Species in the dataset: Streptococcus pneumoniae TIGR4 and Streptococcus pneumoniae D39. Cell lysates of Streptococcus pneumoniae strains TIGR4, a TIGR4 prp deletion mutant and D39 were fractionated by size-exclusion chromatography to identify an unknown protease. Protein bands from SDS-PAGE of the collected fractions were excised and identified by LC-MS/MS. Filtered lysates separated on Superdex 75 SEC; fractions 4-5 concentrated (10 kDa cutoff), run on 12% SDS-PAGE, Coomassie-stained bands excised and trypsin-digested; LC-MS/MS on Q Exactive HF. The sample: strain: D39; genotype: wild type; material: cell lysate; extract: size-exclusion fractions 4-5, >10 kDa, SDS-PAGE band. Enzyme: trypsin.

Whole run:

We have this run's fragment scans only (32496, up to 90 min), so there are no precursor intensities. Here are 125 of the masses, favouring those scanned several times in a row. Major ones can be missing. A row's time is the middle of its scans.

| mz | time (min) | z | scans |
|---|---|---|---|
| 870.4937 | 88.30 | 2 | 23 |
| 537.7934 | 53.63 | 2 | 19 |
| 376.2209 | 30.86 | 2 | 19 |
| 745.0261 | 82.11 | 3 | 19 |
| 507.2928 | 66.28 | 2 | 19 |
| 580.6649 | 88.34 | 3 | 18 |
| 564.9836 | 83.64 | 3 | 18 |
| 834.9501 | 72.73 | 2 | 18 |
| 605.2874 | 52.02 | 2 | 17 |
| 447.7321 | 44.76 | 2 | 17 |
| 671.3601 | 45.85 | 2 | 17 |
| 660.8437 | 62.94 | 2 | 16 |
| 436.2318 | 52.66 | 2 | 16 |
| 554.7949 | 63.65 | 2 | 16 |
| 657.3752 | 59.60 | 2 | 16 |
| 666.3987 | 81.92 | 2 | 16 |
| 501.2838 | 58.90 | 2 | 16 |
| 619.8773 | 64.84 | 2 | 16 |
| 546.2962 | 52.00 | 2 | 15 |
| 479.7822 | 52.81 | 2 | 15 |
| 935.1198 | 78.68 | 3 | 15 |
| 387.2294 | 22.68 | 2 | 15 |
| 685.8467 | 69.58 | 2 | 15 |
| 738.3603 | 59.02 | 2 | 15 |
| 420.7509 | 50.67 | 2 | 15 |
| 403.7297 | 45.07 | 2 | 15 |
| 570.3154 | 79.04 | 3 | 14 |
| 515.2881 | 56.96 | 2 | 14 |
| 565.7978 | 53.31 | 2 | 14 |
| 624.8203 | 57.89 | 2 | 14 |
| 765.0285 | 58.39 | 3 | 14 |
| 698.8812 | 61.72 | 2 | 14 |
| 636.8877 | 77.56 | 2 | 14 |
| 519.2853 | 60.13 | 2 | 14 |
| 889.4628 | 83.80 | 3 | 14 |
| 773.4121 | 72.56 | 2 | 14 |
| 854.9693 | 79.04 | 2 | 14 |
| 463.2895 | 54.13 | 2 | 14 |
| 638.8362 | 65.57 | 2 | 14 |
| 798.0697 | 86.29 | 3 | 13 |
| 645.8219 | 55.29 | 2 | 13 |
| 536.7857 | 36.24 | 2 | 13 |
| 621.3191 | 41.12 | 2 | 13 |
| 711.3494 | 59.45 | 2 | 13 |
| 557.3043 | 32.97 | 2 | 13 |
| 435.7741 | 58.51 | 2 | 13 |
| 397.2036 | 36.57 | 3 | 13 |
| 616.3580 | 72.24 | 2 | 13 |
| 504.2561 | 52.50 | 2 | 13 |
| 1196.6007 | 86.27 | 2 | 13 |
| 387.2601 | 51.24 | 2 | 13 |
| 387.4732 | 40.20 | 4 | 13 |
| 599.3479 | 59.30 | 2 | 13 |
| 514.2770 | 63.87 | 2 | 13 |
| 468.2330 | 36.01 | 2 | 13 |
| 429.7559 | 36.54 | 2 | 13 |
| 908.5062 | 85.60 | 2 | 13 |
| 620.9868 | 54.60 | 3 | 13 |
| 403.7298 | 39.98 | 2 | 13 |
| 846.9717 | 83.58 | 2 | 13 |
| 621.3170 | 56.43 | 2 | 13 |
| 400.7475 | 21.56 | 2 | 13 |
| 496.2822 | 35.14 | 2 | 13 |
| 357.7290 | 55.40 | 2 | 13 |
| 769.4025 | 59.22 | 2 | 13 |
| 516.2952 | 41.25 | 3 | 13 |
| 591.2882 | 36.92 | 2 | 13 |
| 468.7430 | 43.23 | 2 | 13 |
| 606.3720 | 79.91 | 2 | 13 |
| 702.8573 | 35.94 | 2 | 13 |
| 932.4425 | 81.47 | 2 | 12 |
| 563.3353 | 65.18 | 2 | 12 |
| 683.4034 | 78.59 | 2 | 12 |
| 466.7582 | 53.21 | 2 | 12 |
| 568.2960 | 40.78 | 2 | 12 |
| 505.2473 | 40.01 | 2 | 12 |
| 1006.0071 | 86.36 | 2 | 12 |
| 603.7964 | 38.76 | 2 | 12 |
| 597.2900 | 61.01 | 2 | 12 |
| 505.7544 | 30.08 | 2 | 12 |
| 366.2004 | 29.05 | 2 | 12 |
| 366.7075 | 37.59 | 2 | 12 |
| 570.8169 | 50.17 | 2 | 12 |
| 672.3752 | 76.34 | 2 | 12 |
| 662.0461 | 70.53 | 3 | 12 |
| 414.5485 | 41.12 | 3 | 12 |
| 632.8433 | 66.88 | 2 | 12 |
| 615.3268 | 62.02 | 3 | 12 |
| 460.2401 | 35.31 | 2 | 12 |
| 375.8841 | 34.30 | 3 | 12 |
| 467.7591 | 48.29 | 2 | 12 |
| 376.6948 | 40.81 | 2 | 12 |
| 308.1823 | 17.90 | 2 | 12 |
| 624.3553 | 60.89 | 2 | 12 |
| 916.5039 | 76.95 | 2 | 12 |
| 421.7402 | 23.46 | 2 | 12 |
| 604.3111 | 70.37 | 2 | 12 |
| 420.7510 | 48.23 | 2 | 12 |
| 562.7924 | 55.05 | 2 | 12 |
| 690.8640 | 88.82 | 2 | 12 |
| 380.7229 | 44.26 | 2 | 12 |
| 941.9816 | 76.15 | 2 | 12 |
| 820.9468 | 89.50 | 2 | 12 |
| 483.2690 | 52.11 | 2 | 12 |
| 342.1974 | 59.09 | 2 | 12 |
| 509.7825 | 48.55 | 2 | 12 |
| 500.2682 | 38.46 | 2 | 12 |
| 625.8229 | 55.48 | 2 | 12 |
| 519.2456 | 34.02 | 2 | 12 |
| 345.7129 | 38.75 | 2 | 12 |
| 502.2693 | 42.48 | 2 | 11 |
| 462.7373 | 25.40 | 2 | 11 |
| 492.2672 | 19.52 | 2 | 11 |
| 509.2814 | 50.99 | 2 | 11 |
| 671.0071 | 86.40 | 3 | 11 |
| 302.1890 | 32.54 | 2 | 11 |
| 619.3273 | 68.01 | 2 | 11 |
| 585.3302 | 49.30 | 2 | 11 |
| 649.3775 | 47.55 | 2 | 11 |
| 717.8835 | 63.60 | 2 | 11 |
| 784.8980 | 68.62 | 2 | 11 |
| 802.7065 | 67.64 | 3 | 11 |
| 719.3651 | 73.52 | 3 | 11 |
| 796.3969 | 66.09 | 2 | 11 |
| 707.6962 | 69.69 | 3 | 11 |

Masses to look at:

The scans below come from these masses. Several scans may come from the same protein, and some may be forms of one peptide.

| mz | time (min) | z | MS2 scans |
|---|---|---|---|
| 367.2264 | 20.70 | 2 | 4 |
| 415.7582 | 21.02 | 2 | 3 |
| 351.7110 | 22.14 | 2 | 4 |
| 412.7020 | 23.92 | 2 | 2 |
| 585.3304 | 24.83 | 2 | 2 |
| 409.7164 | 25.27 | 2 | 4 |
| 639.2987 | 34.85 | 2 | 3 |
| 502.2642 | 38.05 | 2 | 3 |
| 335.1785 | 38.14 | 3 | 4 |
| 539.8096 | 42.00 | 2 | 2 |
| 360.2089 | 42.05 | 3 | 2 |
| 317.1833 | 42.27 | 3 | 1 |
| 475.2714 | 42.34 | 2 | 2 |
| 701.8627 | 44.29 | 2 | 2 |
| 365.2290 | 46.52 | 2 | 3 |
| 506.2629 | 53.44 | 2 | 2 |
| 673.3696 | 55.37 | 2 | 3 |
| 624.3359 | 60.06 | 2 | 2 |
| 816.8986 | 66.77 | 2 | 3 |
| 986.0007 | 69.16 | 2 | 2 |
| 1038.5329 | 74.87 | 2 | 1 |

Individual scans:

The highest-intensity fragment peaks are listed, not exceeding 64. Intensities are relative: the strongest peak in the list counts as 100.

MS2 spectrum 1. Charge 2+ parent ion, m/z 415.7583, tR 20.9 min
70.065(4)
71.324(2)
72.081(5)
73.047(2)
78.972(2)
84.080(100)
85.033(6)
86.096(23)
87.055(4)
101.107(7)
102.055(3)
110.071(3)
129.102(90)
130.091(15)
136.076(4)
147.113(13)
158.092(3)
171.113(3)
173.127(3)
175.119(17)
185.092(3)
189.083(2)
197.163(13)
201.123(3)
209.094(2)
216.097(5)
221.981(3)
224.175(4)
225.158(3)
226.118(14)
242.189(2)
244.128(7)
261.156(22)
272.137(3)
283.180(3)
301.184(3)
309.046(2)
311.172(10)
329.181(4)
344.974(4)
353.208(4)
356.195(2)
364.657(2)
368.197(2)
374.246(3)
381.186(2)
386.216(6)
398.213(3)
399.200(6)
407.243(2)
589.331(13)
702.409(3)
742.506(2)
Explained peaks: [(147.113, "y1"), (261.156, "y2"), (374.246, "y3"), (589.331, "y6"), (702.409, "y7"), (242.189, "b2"), (129.102, "y1-H2O"), (244.128, "y2-NH3"), (224.175, "b2-H2O"), (225.158, "b2-NH3"), (101.107, "a1"), (407.243, "parent-NH3^2"), (216.097, "GAS internal"), (329.181, "LGAS internal"), (84.080, "K-NH3 immonium"), (86.096, "L/I immonium"), (87.055, "N immonium")]
Assignment: KLGASINK
Confidence: 95%
Other possibilities: none in contention

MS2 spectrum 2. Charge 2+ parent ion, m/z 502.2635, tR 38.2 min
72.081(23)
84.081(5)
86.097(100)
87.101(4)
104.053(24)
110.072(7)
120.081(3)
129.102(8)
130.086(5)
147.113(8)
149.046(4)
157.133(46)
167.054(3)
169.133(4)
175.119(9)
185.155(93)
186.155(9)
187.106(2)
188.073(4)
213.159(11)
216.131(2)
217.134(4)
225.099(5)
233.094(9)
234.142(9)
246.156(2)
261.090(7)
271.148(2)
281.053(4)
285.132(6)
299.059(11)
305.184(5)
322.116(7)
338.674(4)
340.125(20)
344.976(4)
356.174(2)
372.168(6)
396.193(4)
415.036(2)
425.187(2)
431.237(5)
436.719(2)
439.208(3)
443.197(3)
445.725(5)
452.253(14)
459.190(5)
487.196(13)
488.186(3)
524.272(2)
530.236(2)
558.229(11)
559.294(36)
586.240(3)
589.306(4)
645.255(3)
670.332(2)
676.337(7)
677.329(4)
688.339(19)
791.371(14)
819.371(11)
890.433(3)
Explained peaks: [(147.113, "y1"), (234.142, "y2"), (305.184, "y3"), (452.253, "y4"), (589.306, "y5"), (676.337, "y6"), (338.674, "y6^2"), (791.371, "y7"), (396.193, "y7^2"), (890.433, "y8"), (445.725, "y8^2"), (213.159, "b2"), (129.102, "y1-H2O"), (130.086, "y1-NH3"), (216.131, "y2-H2O"), (436.719, "y8-H2O^2"), (322.116, "DSH-H2O internal"), (340.125, "DSH internal"), (356.174, "HFA internal"), (372.168, "SHF internal"), (487.196, "DSHF internal"), (72.081, "V immonium"), (84.081, "K-NH3 immonium"), (86.097, "L/I immonium"), (110.072, "H immonium"), (120.081, "F immonium"), (87.101, "L/I immonium 13C")]
Assignment: LVDSHFASK
Confidence: 99%
Other possibilities: none in contention
Looks chimeric with: ALMEGANAAR, charge 2, m/z 502.25; its peaks: y1 175.119, y2 246.156, y4 431.237, y6 559.294, y7 688.339, y8 819.371

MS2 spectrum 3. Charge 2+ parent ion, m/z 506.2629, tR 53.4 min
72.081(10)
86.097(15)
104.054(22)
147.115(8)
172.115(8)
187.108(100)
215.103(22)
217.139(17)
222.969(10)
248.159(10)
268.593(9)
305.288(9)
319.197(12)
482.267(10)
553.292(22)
Explained peaks: [(147.115, "y1"), (248.159, "y2"), (319.197, "y3"), (482.267, "y4"), (553.292, "y5"), (215.103, "b2"), (187.108, "a2"), (72.081, "V immonium"), (86.097, "L/I immonium"), (104.054, "M immonium")]
Assignment: DVMIAYATK
Confidence: 99%
Other possibilities: none in contention

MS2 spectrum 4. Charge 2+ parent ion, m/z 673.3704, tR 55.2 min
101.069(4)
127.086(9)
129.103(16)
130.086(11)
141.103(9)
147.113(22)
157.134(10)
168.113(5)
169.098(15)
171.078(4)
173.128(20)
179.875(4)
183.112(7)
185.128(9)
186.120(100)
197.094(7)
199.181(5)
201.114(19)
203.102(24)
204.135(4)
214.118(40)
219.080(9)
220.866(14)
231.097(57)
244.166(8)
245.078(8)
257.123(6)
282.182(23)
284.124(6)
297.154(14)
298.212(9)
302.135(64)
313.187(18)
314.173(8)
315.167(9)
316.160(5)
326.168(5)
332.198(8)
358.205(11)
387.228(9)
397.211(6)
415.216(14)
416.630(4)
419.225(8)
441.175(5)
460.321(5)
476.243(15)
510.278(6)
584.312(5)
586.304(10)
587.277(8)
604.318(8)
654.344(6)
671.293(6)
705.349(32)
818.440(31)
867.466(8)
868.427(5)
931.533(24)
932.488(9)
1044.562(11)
Explained peaks: [(147.113, "y1"), (332.198, "y3"), (419.225, "y4"), (476.243, "y5"), (705.349, "y7"), (818.440, "y8"), (931.533, "y9"), (231.097, "b2"), (302.135, "b3"), (415.216, "b4"), (129.103, "y1-H2O"), (130.086, "y1-NH3"), (315.167, "y3-NH3"), (586.304, "y6-H2O"), (587.277, "y6-NH3"), (284.124, "b3-H2O"), (397.211, "b4-H2O"), (203.102, "a2"), (157.134, "AL-CO internal"), (185.128, "AL internal"), (298.212, "ALL internal"), (314.173, "EAL internal")]
Assignment: TEALLLTQGSNAK
Confidence: 99%
Other possibilities: none in contention

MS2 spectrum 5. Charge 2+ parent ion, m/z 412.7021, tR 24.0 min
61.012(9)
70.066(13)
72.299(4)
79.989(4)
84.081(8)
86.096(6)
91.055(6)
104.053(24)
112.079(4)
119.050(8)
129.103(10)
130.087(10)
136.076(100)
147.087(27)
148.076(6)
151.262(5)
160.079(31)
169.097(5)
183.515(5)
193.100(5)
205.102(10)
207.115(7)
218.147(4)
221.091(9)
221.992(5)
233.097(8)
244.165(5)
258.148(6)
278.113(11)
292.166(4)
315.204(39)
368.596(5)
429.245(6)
Explained peaks: [(218.147, "y2"), (315.204, "y3"), (429.245, "y4"), (233.097, "b2"), (129.103, "y1-H2O"), (130.087, "y1-NH3"), (205.102, "a2"), (169.097, "PA internal"), (278.113, "YN internal"), (70.066, "P immonium"), (84.081, "K-NH3 immonium"), (104.053, "M immonium"), (136.076, "Y immonium")]
Assignment: MTYNPAK
Confidence: 95%
Other possibilities: none in contention

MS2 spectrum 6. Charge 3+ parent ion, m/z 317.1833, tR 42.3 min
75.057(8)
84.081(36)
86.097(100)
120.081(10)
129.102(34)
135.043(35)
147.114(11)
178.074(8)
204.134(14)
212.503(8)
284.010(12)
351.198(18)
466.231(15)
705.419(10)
Explained peaks: [(147.114, "y1"), (204.134, "y2"), (351.198, "y3"), (466.231, "y4"), (129.102, "y1-H2O"), (84.081, "K-NH3 immonium"), (86.097, "L/I immonium"), (120.081, "F immonium")]
Assignment: LIEKDFGK
Confidence: 99%
Other possibilities: none in contention

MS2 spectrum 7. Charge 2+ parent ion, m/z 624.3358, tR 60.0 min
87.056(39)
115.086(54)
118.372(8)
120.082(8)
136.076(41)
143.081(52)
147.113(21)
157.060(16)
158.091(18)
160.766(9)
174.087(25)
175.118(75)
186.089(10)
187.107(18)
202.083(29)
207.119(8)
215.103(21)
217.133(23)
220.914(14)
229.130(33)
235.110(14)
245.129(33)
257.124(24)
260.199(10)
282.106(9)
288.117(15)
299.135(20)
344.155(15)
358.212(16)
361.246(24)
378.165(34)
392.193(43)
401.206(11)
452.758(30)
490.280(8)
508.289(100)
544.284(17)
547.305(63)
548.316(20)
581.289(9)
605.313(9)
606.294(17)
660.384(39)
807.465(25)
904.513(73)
Explained peaks: [(147.113, "y1"), (260.199, "y2"), (361.246, "y3"), (490.280, "y4"), (547.305, "y5"), (660.384, "y6"), (807.465, "y7"), (904.513, "y8"), (452.758, "y8^2"), (143.081, "b2"), (257.124, "b3"), (344.155, "b4"), (544.284, "y10-H2O^2"), (115.086, "a2"), (229.130, "a3"), (174.087, "NS-CO internal"), (202.083, "NS internal"), (217.133, "PF-CO internal"), (245.129, "PF internal"), (288.117, "GET internal"), (299.135, "NSP internal"), (358.212, "PFI internal"), (401.206, "IGET internal"), (87.056, "N immonium"), (120.082, "F immonium")]
Assignment: AANSPFIGETLK
Confidence: 99%
Other possibilities: none in contention

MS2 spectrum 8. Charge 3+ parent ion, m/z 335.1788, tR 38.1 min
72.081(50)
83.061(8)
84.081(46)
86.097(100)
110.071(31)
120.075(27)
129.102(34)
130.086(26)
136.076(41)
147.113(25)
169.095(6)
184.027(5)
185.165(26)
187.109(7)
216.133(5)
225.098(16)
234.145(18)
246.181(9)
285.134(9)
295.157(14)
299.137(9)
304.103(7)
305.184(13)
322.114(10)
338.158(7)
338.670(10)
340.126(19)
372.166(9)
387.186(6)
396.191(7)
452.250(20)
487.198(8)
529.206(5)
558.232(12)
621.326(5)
The same neutral mass as scan 2, at another charge and at about the same time. Shared peaks include scan 2's y1, y2, y3, y4, y6^2 and y7^2.
Explained peaks: [(147.113, "y1"), (234.145, "y2"), (305.184, "y3"), (452.250, "y4"), (295.157, "y5^2"), (338.670, "y6^2"), (396.191, "y7^2"), (129.102, "y1-H2O"), (130.086, "y1-NH3"), (216.133, "y2-H2O"), (387.186, "y7-H2O^2"), (185.165, "a2"), (225.098, "SH internal"), (285.134, "HF internal"), (322.114, "DSH-H2O internal"), (340.126, "DSH internal"), (372.166, "SHF internal"), (72.081, "V immonium"), (84.081, "K-NH3 immonium"), (86.097, "L/I immonium"), (110.071, "H immonium")]
Assignment: LVDSHFASK
Confidence: 99%
Other possibilities: none in contention

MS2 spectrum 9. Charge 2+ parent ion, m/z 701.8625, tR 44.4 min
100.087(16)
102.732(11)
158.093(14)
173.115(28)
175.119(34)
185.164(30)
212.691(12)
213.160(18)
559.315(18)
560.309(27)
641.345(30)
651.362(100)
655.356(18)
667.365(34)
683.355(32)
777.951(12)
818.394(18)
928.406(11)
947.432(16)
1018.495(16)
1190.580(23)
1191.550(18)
Explained peaks: [(175.119, "y1"), (818.394, "y7"), (947.432, "y8"), (1018.495, "y9"), (1190.580, "y11"), (213.160, "b2"), (158.093, "y1-NH3"), (185.164, "a2")]
Assignment: IVTAAEAEAEKDR
Confidence: 90%
Other possibilities: none in contention

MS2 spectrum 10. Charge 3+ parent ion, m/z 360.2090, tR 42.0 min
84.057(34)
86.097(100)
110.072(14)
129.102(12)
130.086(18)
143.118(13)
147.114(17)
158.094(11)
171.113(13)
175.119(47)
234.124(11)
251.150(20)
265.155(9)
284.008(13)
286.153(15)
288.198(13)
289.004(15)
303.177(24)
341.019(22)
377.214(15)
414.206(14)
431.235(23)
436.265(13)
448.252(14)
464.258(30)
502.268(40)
Explained peaks: [(175.119, "y1"), (303.177, "y2"), (431.235, "y3"), (502.268, "y4"), (251.150, "b2"), (464.258, "b5"), (158.094, "y1-NH3"), (286.153, "y2-NH3"), (414.206, "y3-NH3"), (436.265, "a5"), (143.118, "GI-CO internal"), (171.113, "GI internal"), (86.097, "L/I immonium"), (110.072, "H immonium")]
Assignment: LHGVGIAQQR
Confidence: 99%
Other possibilities: none in contention

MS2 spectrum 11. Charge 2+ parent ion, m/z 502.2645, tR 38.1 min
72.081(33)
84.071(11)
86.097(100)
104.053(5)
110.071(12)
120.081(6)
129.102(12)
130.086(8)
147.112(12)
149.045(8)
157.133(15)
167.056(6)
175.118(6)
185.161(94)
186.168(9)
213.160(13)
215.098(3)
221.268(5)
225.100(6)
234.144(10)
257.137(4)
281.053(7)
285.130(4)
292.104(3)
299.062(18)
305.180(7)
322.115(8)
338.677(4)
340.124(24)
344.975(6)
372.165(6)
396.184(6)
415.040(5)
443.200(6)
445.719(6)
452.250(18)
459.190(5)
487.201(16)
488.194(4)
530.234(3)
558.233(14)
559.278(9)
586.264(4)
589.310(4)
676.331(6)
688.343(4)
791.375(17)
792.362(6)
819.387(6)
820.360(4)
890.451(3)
The same neutral mass as scan 8, in a different charge state and at about the same time. The peaks in common include scan 8's y1, y2, y3, y4, y6^2 and y7^2.
Explained peaks: [(147.112, "y1"), (234.144, "y2"), (305.180, "y3"), (452.250, "y4"), (589.310, "y5"), (676.331, "y6"), (338.677, "y6^2"), (791.375, "y7"), (396.184, "y7^2"), (890.451, "y8"), (445.719, "y8^2"), (213.160, "b2"), (129.102, "y1-H2O"), (130.086, "y1-NH3"), (225.100, "SH internal"), (322.115, "DSH-H2O internal"), (340.124, "DSH internal"), (372.165, "SHF internal"), (443.200, "SHFA internal"), (72.081, "V immonium"), (86.097, "L/I immonium"), (110.071, "H immonium"), (120.081, "F immonium")]
Assignment: LVDSHFASK
Confidence: 99%
Other possibilities: none in contention

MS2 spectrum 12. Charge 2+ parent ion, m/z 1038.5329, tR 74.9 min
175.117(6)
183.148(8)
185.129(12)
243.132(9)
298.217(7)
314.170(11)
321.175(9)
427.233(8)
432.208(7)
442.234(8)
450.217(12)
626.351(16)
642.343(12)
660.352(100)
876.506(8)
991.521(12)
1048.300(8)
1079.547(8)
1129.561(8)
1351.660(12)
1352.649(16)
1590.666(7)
Explained peaks: [(321.175, "y3"), (450.217, "y4"), (660.352, "y6"), (1351.660, "y13"), (185.129, "b2"), (298.217, "b3"), (626.351, "b7"), (432.208, "y4-H2O"), (642.343, "y6-H2O"), (243.132, "LE internal"), (314.170, "LEA internal")]
Assignment: ALLEAGAVGFSDDGIPLESSK
Confidence: 90%
Other possibilities: none in contention

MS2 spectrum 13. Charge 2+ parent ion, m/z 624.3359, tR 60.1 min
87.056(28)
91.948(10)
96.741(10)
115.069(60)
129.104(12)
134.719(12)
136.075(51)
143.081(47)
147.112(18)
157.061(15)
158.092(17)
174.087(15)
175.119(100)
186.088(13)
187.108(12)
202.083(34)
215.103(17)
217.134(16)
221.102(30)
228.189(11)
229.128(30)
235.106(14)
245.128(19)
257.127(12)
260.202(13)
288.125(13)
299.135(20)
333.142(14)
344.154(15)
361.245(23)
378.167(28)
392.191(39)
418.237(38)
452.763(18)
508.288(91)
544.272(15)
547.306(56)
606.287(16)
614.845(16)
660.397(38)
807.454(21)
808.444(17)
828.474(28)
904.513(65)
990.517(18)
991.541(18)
Same precursor as scan 7 and at about the same time. The peaks in common include that scan's y1, y2, y3, y5, y6, y7, y8 and y8^2.
Explained peaks: [(147.112, "y1"), (260.202, "y2"), (361.245, "y3"), (547.306, "y5"), (660.397, "y6"), (807.454, "y7"), (904.513, "y8"), (452.763, "y8^2"), (991.541, "y9"), (143.081, "b2"), (257.127, "b3"), (344.154, "b4"), (129.104, "y1-H2O"), (229.128, "a3"), (299.135, "NSP internal"), (544.272, "PFIGE internal"), (87.056, "N immonium")]
Assignment: AANSPFIGETLK
Confidence: 99%
Other possibilities: none in contention

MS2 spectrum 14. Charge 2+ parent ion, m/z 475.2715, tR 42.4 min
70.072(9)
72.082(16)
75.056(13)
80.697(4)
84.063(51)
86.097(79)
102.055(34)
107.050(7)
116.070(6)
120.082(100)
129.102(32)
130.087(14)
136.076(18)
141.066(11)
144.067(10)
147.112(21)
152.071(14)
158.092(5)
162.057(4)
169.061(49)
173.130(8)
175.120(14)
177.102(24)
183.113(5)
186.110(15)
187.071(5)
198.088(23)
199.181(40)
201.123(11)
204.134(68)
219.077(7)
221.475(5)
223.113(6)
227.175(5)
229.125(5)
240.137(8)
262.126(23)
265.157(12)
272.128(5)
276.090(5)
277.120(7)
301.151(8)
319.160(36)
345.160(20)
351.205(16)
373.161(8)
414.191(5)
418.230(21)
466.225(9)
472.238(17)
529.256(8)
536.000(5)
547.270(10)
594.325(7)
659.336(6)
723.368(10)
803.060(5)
The same neutral mass as scan 6, at another charge and at about the same time. Recurring here: scan 6's y1, y2, y3 and y4.
Explained peaks: [(147.112, "y1"), (204.134, "y2"), (351.205, "y3"), (466.225, "y4"), (594.325, "y5"), (723.368, "y6"), (227.175, "b2"), (129.102, "y1-H2O"), (130.087, "y1-NH3"), (199.181, "a2"), (86.097, "L/I immonium"), (102.055, "E immonium"), (120.082, "F immonium")]
Assignment: LIEKDFGK
Confidence: 99%
Other possibilities: none in contention

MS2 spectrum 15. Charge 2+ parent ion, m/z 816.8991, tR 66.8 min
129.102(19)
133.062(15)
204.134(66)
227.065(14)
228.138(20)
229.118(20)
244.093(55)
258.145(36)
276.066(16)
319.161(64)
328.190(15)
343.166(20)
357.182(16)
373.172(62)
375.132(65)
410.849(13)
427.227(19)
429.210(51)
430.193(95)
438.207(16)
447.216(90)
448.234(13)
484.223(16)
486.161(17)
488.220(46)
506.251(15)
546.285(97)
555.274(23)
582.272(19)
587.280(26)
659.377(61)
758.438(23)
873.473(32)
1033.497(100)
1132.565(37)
Explained peaks: [(204.134, "y2"), (319.161, "y3"), (447.216, "y4"), (546.285, "y5"), (659.377, "y6"), (758.438, "y7"), (873.473, "y8"), (1033.497, "y9"), (1132.565, "y10"), (258.145, "b3"), (373.172, "b4"), (129.102, "y1-H2O"), (429.210, "y4-H2O"), (430.193, "y4-NH3"), (229.118, "LD internal"), (244.093, "DQ internal"), (276.066, "C[Carbamidomethyl]D internal"), (375.132, "VC[Carbamidomethyl]D internal"), (488.220, "C[Carbamidomethyl]DVL internal")]
Assignment: SGLDQVC[Carbamidomethyl]DVLVQDGK
Confidence: 99%
Other possibilities: none in contention

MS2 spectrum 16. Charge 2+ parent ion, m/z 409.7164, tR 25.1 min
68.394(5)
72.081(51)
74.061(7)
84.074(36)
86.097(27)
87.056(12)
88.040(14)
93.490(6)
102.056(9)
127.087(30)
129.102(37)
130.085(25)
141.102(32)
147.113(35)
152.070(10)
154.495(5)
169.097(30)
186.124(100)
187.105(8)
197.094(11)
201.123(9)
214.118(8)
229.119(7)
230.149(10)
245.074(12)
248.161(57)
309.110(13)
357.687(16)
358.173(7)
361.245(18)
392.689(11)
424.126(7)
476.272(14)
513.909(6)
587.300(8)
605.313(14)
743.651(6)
Explained peaks: [(147.113, "y1"), (248.161, "y2"), (361.245, "y3"), (476.272, "y4"), (605.313, "y5"), (214.118, "b2"), (129.102, "y1-H2O"), (130.085, "y1-NH3"), (230.149, "y2-H2O"), (587.300, "y5-H2O"), (197.094, "b2-NH3"), (87.056, "a1"), (186.124, "a2"), (201.123, "VE-CO internal"), (229.119, "VE internal"), (72.081, "V immonium"), (74.061, "T immonium"), (86.097, "L/I immonium"), (88.040, "D immonium"), (102.056, "E immonium")]
Assignment: NVEDITK
Confidence: 99%
Other possibilities: none in contention

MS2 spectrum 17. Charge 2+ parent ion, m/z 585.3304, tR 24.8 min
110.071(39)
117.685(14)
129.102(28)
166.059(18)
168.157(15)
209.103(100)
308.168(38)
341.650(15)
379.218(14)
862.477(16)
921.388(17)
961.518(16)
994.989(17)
Explained peaks: [(862.477, "y7"), (209.103, "b2"), (308.168, "b3"), (129.102, "y1-H2O"), (110.071, "H immonium")]
Assignment: AHVHIQHLSK
Confidence: 60%
Other possibilities: none in contention

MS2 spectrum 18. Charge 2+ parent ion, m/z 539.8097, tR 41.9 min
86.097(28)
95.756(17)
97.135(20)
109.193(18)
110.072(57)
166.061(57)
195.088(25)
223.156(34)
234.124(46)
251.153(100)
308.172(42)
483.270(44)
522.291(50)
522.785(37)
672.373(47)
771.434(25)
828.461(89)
Explained peaks: [(672.373, "y6"), (771.434, "y7"), (828.461, "y8"), (483.270, "y9^2"), (251.153, "b2"), (308.172, "b3"), (223.156, "a2"), (195.088, "HG internal"), (86.097, "L/I immonium"), (110.072, "H immonium")]
Assignment: LHGVGIAQQR
Confidence: 90%
Other possibilities: none in contention

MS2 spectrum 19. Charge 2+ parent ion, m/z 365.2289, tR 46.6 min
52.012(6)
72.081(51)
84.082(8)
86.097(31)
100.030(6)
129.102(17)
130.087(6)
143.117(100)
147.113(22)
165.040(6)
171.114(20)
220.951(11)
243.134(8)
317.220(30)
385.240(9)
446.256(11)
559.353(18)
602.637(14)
Explained peaks: [(147.113, "y1"), (317.220, "y3"), (446.256, "y4"), (559.353, "y5"), (171.114, "b2"), (129.102, "y1-H2O"), (130.087, "y1-NH3"), (143.117, "a2"), (243.134, "IE internal"), (72.081, "V immonium"), (84.082, "K-NH3 immonium"), (86.097, "L/I immonium")]
Assignment: AVIEGLK
Confidence: 80%
Other possibilities: none in contention

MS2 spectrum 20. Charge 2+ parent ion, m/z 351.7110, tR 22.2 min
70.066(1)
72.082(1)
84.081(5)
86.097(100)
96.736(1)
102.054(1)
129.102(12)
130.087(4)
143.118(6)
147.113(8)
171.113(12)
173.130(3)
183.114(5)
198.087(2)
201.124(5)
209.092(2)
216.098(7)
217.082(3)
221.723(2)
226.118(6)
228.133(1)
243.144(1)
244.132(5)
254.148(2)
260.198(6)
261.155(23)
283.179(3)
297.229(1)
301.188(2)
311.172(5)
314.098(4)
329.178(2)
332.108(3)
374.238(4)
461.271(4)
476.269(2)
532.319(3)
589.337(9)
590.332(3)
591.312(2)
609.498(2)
Against scan 1, the neutral mass is about 128.09 Da lighter. The peaks in common include scan 1's y1, y2, y3 and y6.
Explained peaks: [(147.113, "y1"), (261.155, "y2"), (374.238, "y3"), (461.271, "y4"), (589.337, "y6"), (171.113, "b2"), (329.178, "b4"), (129.102, "y1-H2O"), (130.087, "y1-NH3"), (243.144, "y2-H2O"), (244.132, "y2-NH3"), (311.172, "b4-H2O"), (143.118, "a2"), (301.188, "a4"), (173.130, "SI-CO internal"), (183.114, "SI-H2O internal"), (198.087, "GAS-H2O internal"), (201.124, "SI internal"), (216.098, "GAS internal"), (228.133, "IN internal"), (84.081, "K-NH3 immonium"), (86.097, "L/I immonium")]
Assignment: LGASINK
Confidence: 99%
Other possibilities: none in contention

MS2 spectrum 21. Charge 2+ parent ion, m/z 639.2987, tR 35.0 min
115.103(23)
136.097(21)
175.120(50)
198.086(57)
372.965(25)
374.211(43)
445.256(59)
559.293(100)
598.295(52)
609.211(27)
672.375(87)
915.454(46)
Explained peaks: [(175.120, "y1"), (374.211, "y3"), (445.256, "y4"), (559.293, "y5"), (672.375, "y6"), (915.454, "y8"), (198.086, "b2-H2O")]
Assignment: QSM[Oxidation]NEINAAQR
Confidence: 99%
Other possibilities: none in contention

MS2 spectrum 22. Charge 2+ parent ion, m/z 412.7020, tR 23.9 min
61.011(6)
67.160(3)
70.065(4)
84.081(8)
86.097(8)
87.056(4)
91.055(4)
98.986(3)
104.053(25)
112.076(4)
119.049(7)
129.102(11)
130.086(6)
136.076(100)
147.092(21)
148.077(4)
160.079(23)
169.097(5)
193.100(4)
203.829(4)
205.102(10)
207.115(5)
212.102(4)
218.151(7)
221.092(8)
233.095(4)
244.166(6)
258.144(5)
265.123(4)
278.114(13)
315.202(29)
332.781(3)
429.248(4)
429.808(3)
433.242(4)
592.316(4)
Same precursor as scan 5 and at about the same time. Recurring here: that scan's b2, y2, y3 and y4.
Explained peaks: [(218.151, "y2"), (315.202, "y3"), (429.248, "y4"), (592.316, "y5"), (233.095, "b2"), (129.102, "y1-H2O"), (130.086, "y1-NH3"), (205.102, "a2"), (169.097, "PA internal"), (212.102, "NP internal"), (278.114, "YN internal"), (70.065, "P immonium"), (84.081, "K-NH3 immonium"), (87.056, "N immonium"), (104.053, "M immonium"), (136.076, "Y immonium")]
Assignment: MTYNPAK
Confidence: 99%
Other possibilities: none in contention

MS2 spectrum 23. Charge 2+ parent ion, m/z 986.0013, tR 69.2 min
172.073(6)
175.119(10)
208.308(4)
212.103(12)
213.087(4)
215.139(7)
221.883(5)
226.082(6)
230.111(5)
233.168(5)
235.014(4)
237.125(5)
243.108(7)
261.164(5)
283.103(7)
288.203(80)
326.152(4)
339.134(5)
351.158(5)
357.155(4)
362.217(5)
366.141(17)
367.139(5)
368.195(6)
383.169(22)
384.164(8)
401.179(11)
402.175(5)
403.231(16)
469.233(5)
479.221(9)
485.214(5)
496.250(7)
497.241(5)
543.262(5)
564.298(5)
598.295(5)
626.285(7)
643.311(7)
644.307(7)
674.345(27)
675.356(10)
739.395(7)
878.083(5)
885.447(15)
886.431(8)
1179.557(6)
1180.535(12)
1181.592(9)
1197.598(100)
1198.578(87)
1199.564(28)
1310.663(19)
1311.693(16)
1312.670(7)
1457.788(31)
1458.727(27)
Explained peaks: [(175.119, "y1"), (288.203, "y2"), (403.231, "y3"), (674.345, "y6"), (885.447, "y8"), (1197.598, "y11"), (1310.663, "y12"), (172.073, "b2"), (401.179, "b4"), (1179.557, "y11-H2O"), (283.103, "b3-NH3"), (383.169, "b4-H2O"), (496.250, "b5-H2O"), (497.241, "b5-NH3"), (643.311, "b6-H2O"), (644.307, "b6-NH3"), (212.103, "PN internal"), (215.139, "TI internal"), (243.108, "NQ internal"), (368.195, "PNGV internal")]
Assignment: GNQTIFLPNTPNGVDDIR
Confidence: 99%
Other possibilities: none in contention

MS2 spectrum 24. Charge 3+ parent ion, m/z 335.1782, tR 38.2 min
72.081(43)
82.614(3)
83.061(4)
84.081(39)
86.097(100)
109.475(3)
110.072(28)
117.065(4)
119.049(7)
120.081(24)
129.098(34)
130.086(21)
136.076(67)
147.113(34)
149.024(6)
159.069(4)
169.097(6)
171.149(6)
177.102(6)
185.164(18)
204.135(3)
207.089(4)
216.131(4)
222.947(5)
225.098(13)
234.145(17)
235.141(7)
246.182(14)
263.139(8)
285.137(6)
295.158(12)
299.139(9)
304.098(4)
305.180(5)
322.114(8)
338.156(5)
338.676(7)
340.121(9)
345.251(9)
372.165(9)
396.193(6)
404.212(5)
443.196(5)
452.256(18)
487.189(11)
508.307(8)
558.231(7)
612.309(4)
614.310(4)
Same neutral mass as scan 2, in a different charge state and at about the same time. Shared peaks include scan 2's y1, y2, y3, y4, y6^2 and y7^2.
Explained peaks: [(147.113, "y1"), (234.145, "y2"), (305.180, "y3"), (452.256, "y4"), (295.158, "y5^2"), (338.676, "y6^2"), (396.193, "y7^2"), (130.086, "y1-NH3"), (216.131, "y2-H2O"), (185.164, "a2"), (207.089, "SH-H2O internal"), (225.098, "SH internal"), (285.137, "HF internal"), (372.165, "SHF internal"), (72.081, "V immonium"), (84.081, "K-NH3 immonium"), (86.097, "L/I immonium"), (110.072, "H immonium"), (120.081, "F immonium")]
Assignment: LVDSHFASK
Confidence: 99%
Other possibilities: none in contention

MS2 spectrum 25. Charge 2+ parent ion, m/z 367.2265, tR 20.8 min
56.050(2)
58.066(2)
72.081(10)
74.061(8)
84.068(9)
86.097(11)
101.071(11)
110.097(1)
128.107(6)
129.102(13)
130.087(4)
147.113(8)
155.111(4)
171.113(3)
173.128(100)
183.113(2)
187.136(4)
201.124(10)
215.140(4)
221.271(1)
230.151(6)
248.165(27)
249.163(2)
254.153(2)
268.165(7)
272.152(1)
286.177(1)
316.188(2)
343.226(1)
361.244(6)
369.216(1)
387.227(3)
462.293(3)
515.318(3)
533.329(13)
Explained peaks: [(147.113, "y1"), (248.165, "y2"), (361.244, "y3"), (462.293, "y4"), (533.329, "y5"), (201.124, "b2"), (129.102, "y1-H2O"), (130.087, "y1-NH3"), (230.151, "y2-H2O"), (515.318, "y5-H2O"), (183.113, "b2-H2O"), (254.153, "b3-H2O"), (74.061, "a1"), (173.128, "a2"), (171.113, "VA internal"), (215.140, "TI internal"), (268.165, "ATI-H2O internal"), (286.177, "ATI internal"), (316.188, "TIT internal"), (387.227, "ATIT internal"), (72.081, "V immonium"), (86.097, "L/I immonium")]
Assignment: TVATITK
Confidence: 90%
Other possibilities: none in contention

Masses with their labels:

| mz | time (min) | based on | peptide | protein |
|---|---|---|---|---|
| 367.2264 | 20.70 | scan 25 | TVATITK | pyrC |
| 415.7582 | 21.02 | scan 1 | KLGASINK | recA |
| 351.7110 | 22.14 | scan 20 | LGASINK | recA |
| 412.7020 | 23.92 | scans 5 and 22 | MTYNPAK | pyrC |
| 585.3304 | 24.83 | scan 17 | AHVHIQHLSK (uncertain) | pyrC, if the peptide is right |
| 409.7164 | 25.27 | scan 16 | NVEDITK | pyrC |
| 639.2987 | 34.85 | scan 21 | QSM[Oxidation]NEINAAQR | Hypersensitive-induced reaction protein 4 (A0A0H2ZQC2) |
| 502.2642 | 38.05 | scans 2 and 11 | LVDSHFASK | a variant or close relative of pyrC |
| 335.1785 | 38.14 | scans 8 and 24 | LVDSHFASK | a variant or close relative of pyrC |
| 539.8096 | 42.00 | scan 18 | LHGVGIAQQR | Hypersensitive-induced reaction protein 4 (A0A0H2ZQC2) |
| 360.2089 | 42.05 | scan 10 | LHGVGIAQQR | Hypersensitive-induced reaction protein 4 (A0A0H2ZQC2) |
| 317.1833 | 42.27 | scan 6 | LIEKDFGK | recA |
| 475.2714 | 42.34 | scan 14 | LIEKDFGK | recA |
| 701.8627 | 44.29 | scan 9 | IVTAAEAEAEKDR | Hypersensitive-induced reaction protein 4 (A0A0H2ZQC2) |
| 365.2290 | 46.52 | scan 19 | AVIEGLK (uncertain) | pyrC, if the peptide is right |
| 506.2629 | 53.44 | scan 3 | DVMIAYATK | pyrC |
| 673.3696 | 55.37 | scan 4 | TEALLLTQGSNAK | pyrC |
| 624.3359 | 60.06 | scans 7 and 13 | AANSPFIGETLK | pyrC |
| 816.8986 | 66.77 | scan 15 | SGLDQVC[Carbamidomethyl]DVLVQDGK | pyrC |
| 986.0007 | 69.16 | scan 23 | GNQTIFLPNTPNGVDDIR | Hypersensitive-induced reaction protein 4 (A0A0H2ZQC2) |
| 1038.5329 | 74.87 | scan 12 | ALLEAGAVGFSDDGIPLESSK | pyrC |

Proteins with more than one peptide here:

- Scans 1, 6, 14 and 20: 3 peptides of Protein RecA (recA, Q04IM6). These scans cover residues 29-36 and 190-197 of its 388 residues.
- Scans 2, 3, 4, 5, 7, 8, 11, 12, 13, 15, 16, 22, 24 and 25: 9 peptides of Dihydroorotase (pyrC, Q97QN4) or of its close relatives. Scans 17 and 19 may belong here too.
- Scans 9, 10, 18, 21 and 23: 4 peptides of Hypersensitive-induced reaction protein 4 (SPD_1984, A0A0H2ZQC2). These scans cover residues 176-186, 202-224 and 270-287 of its 299 residues.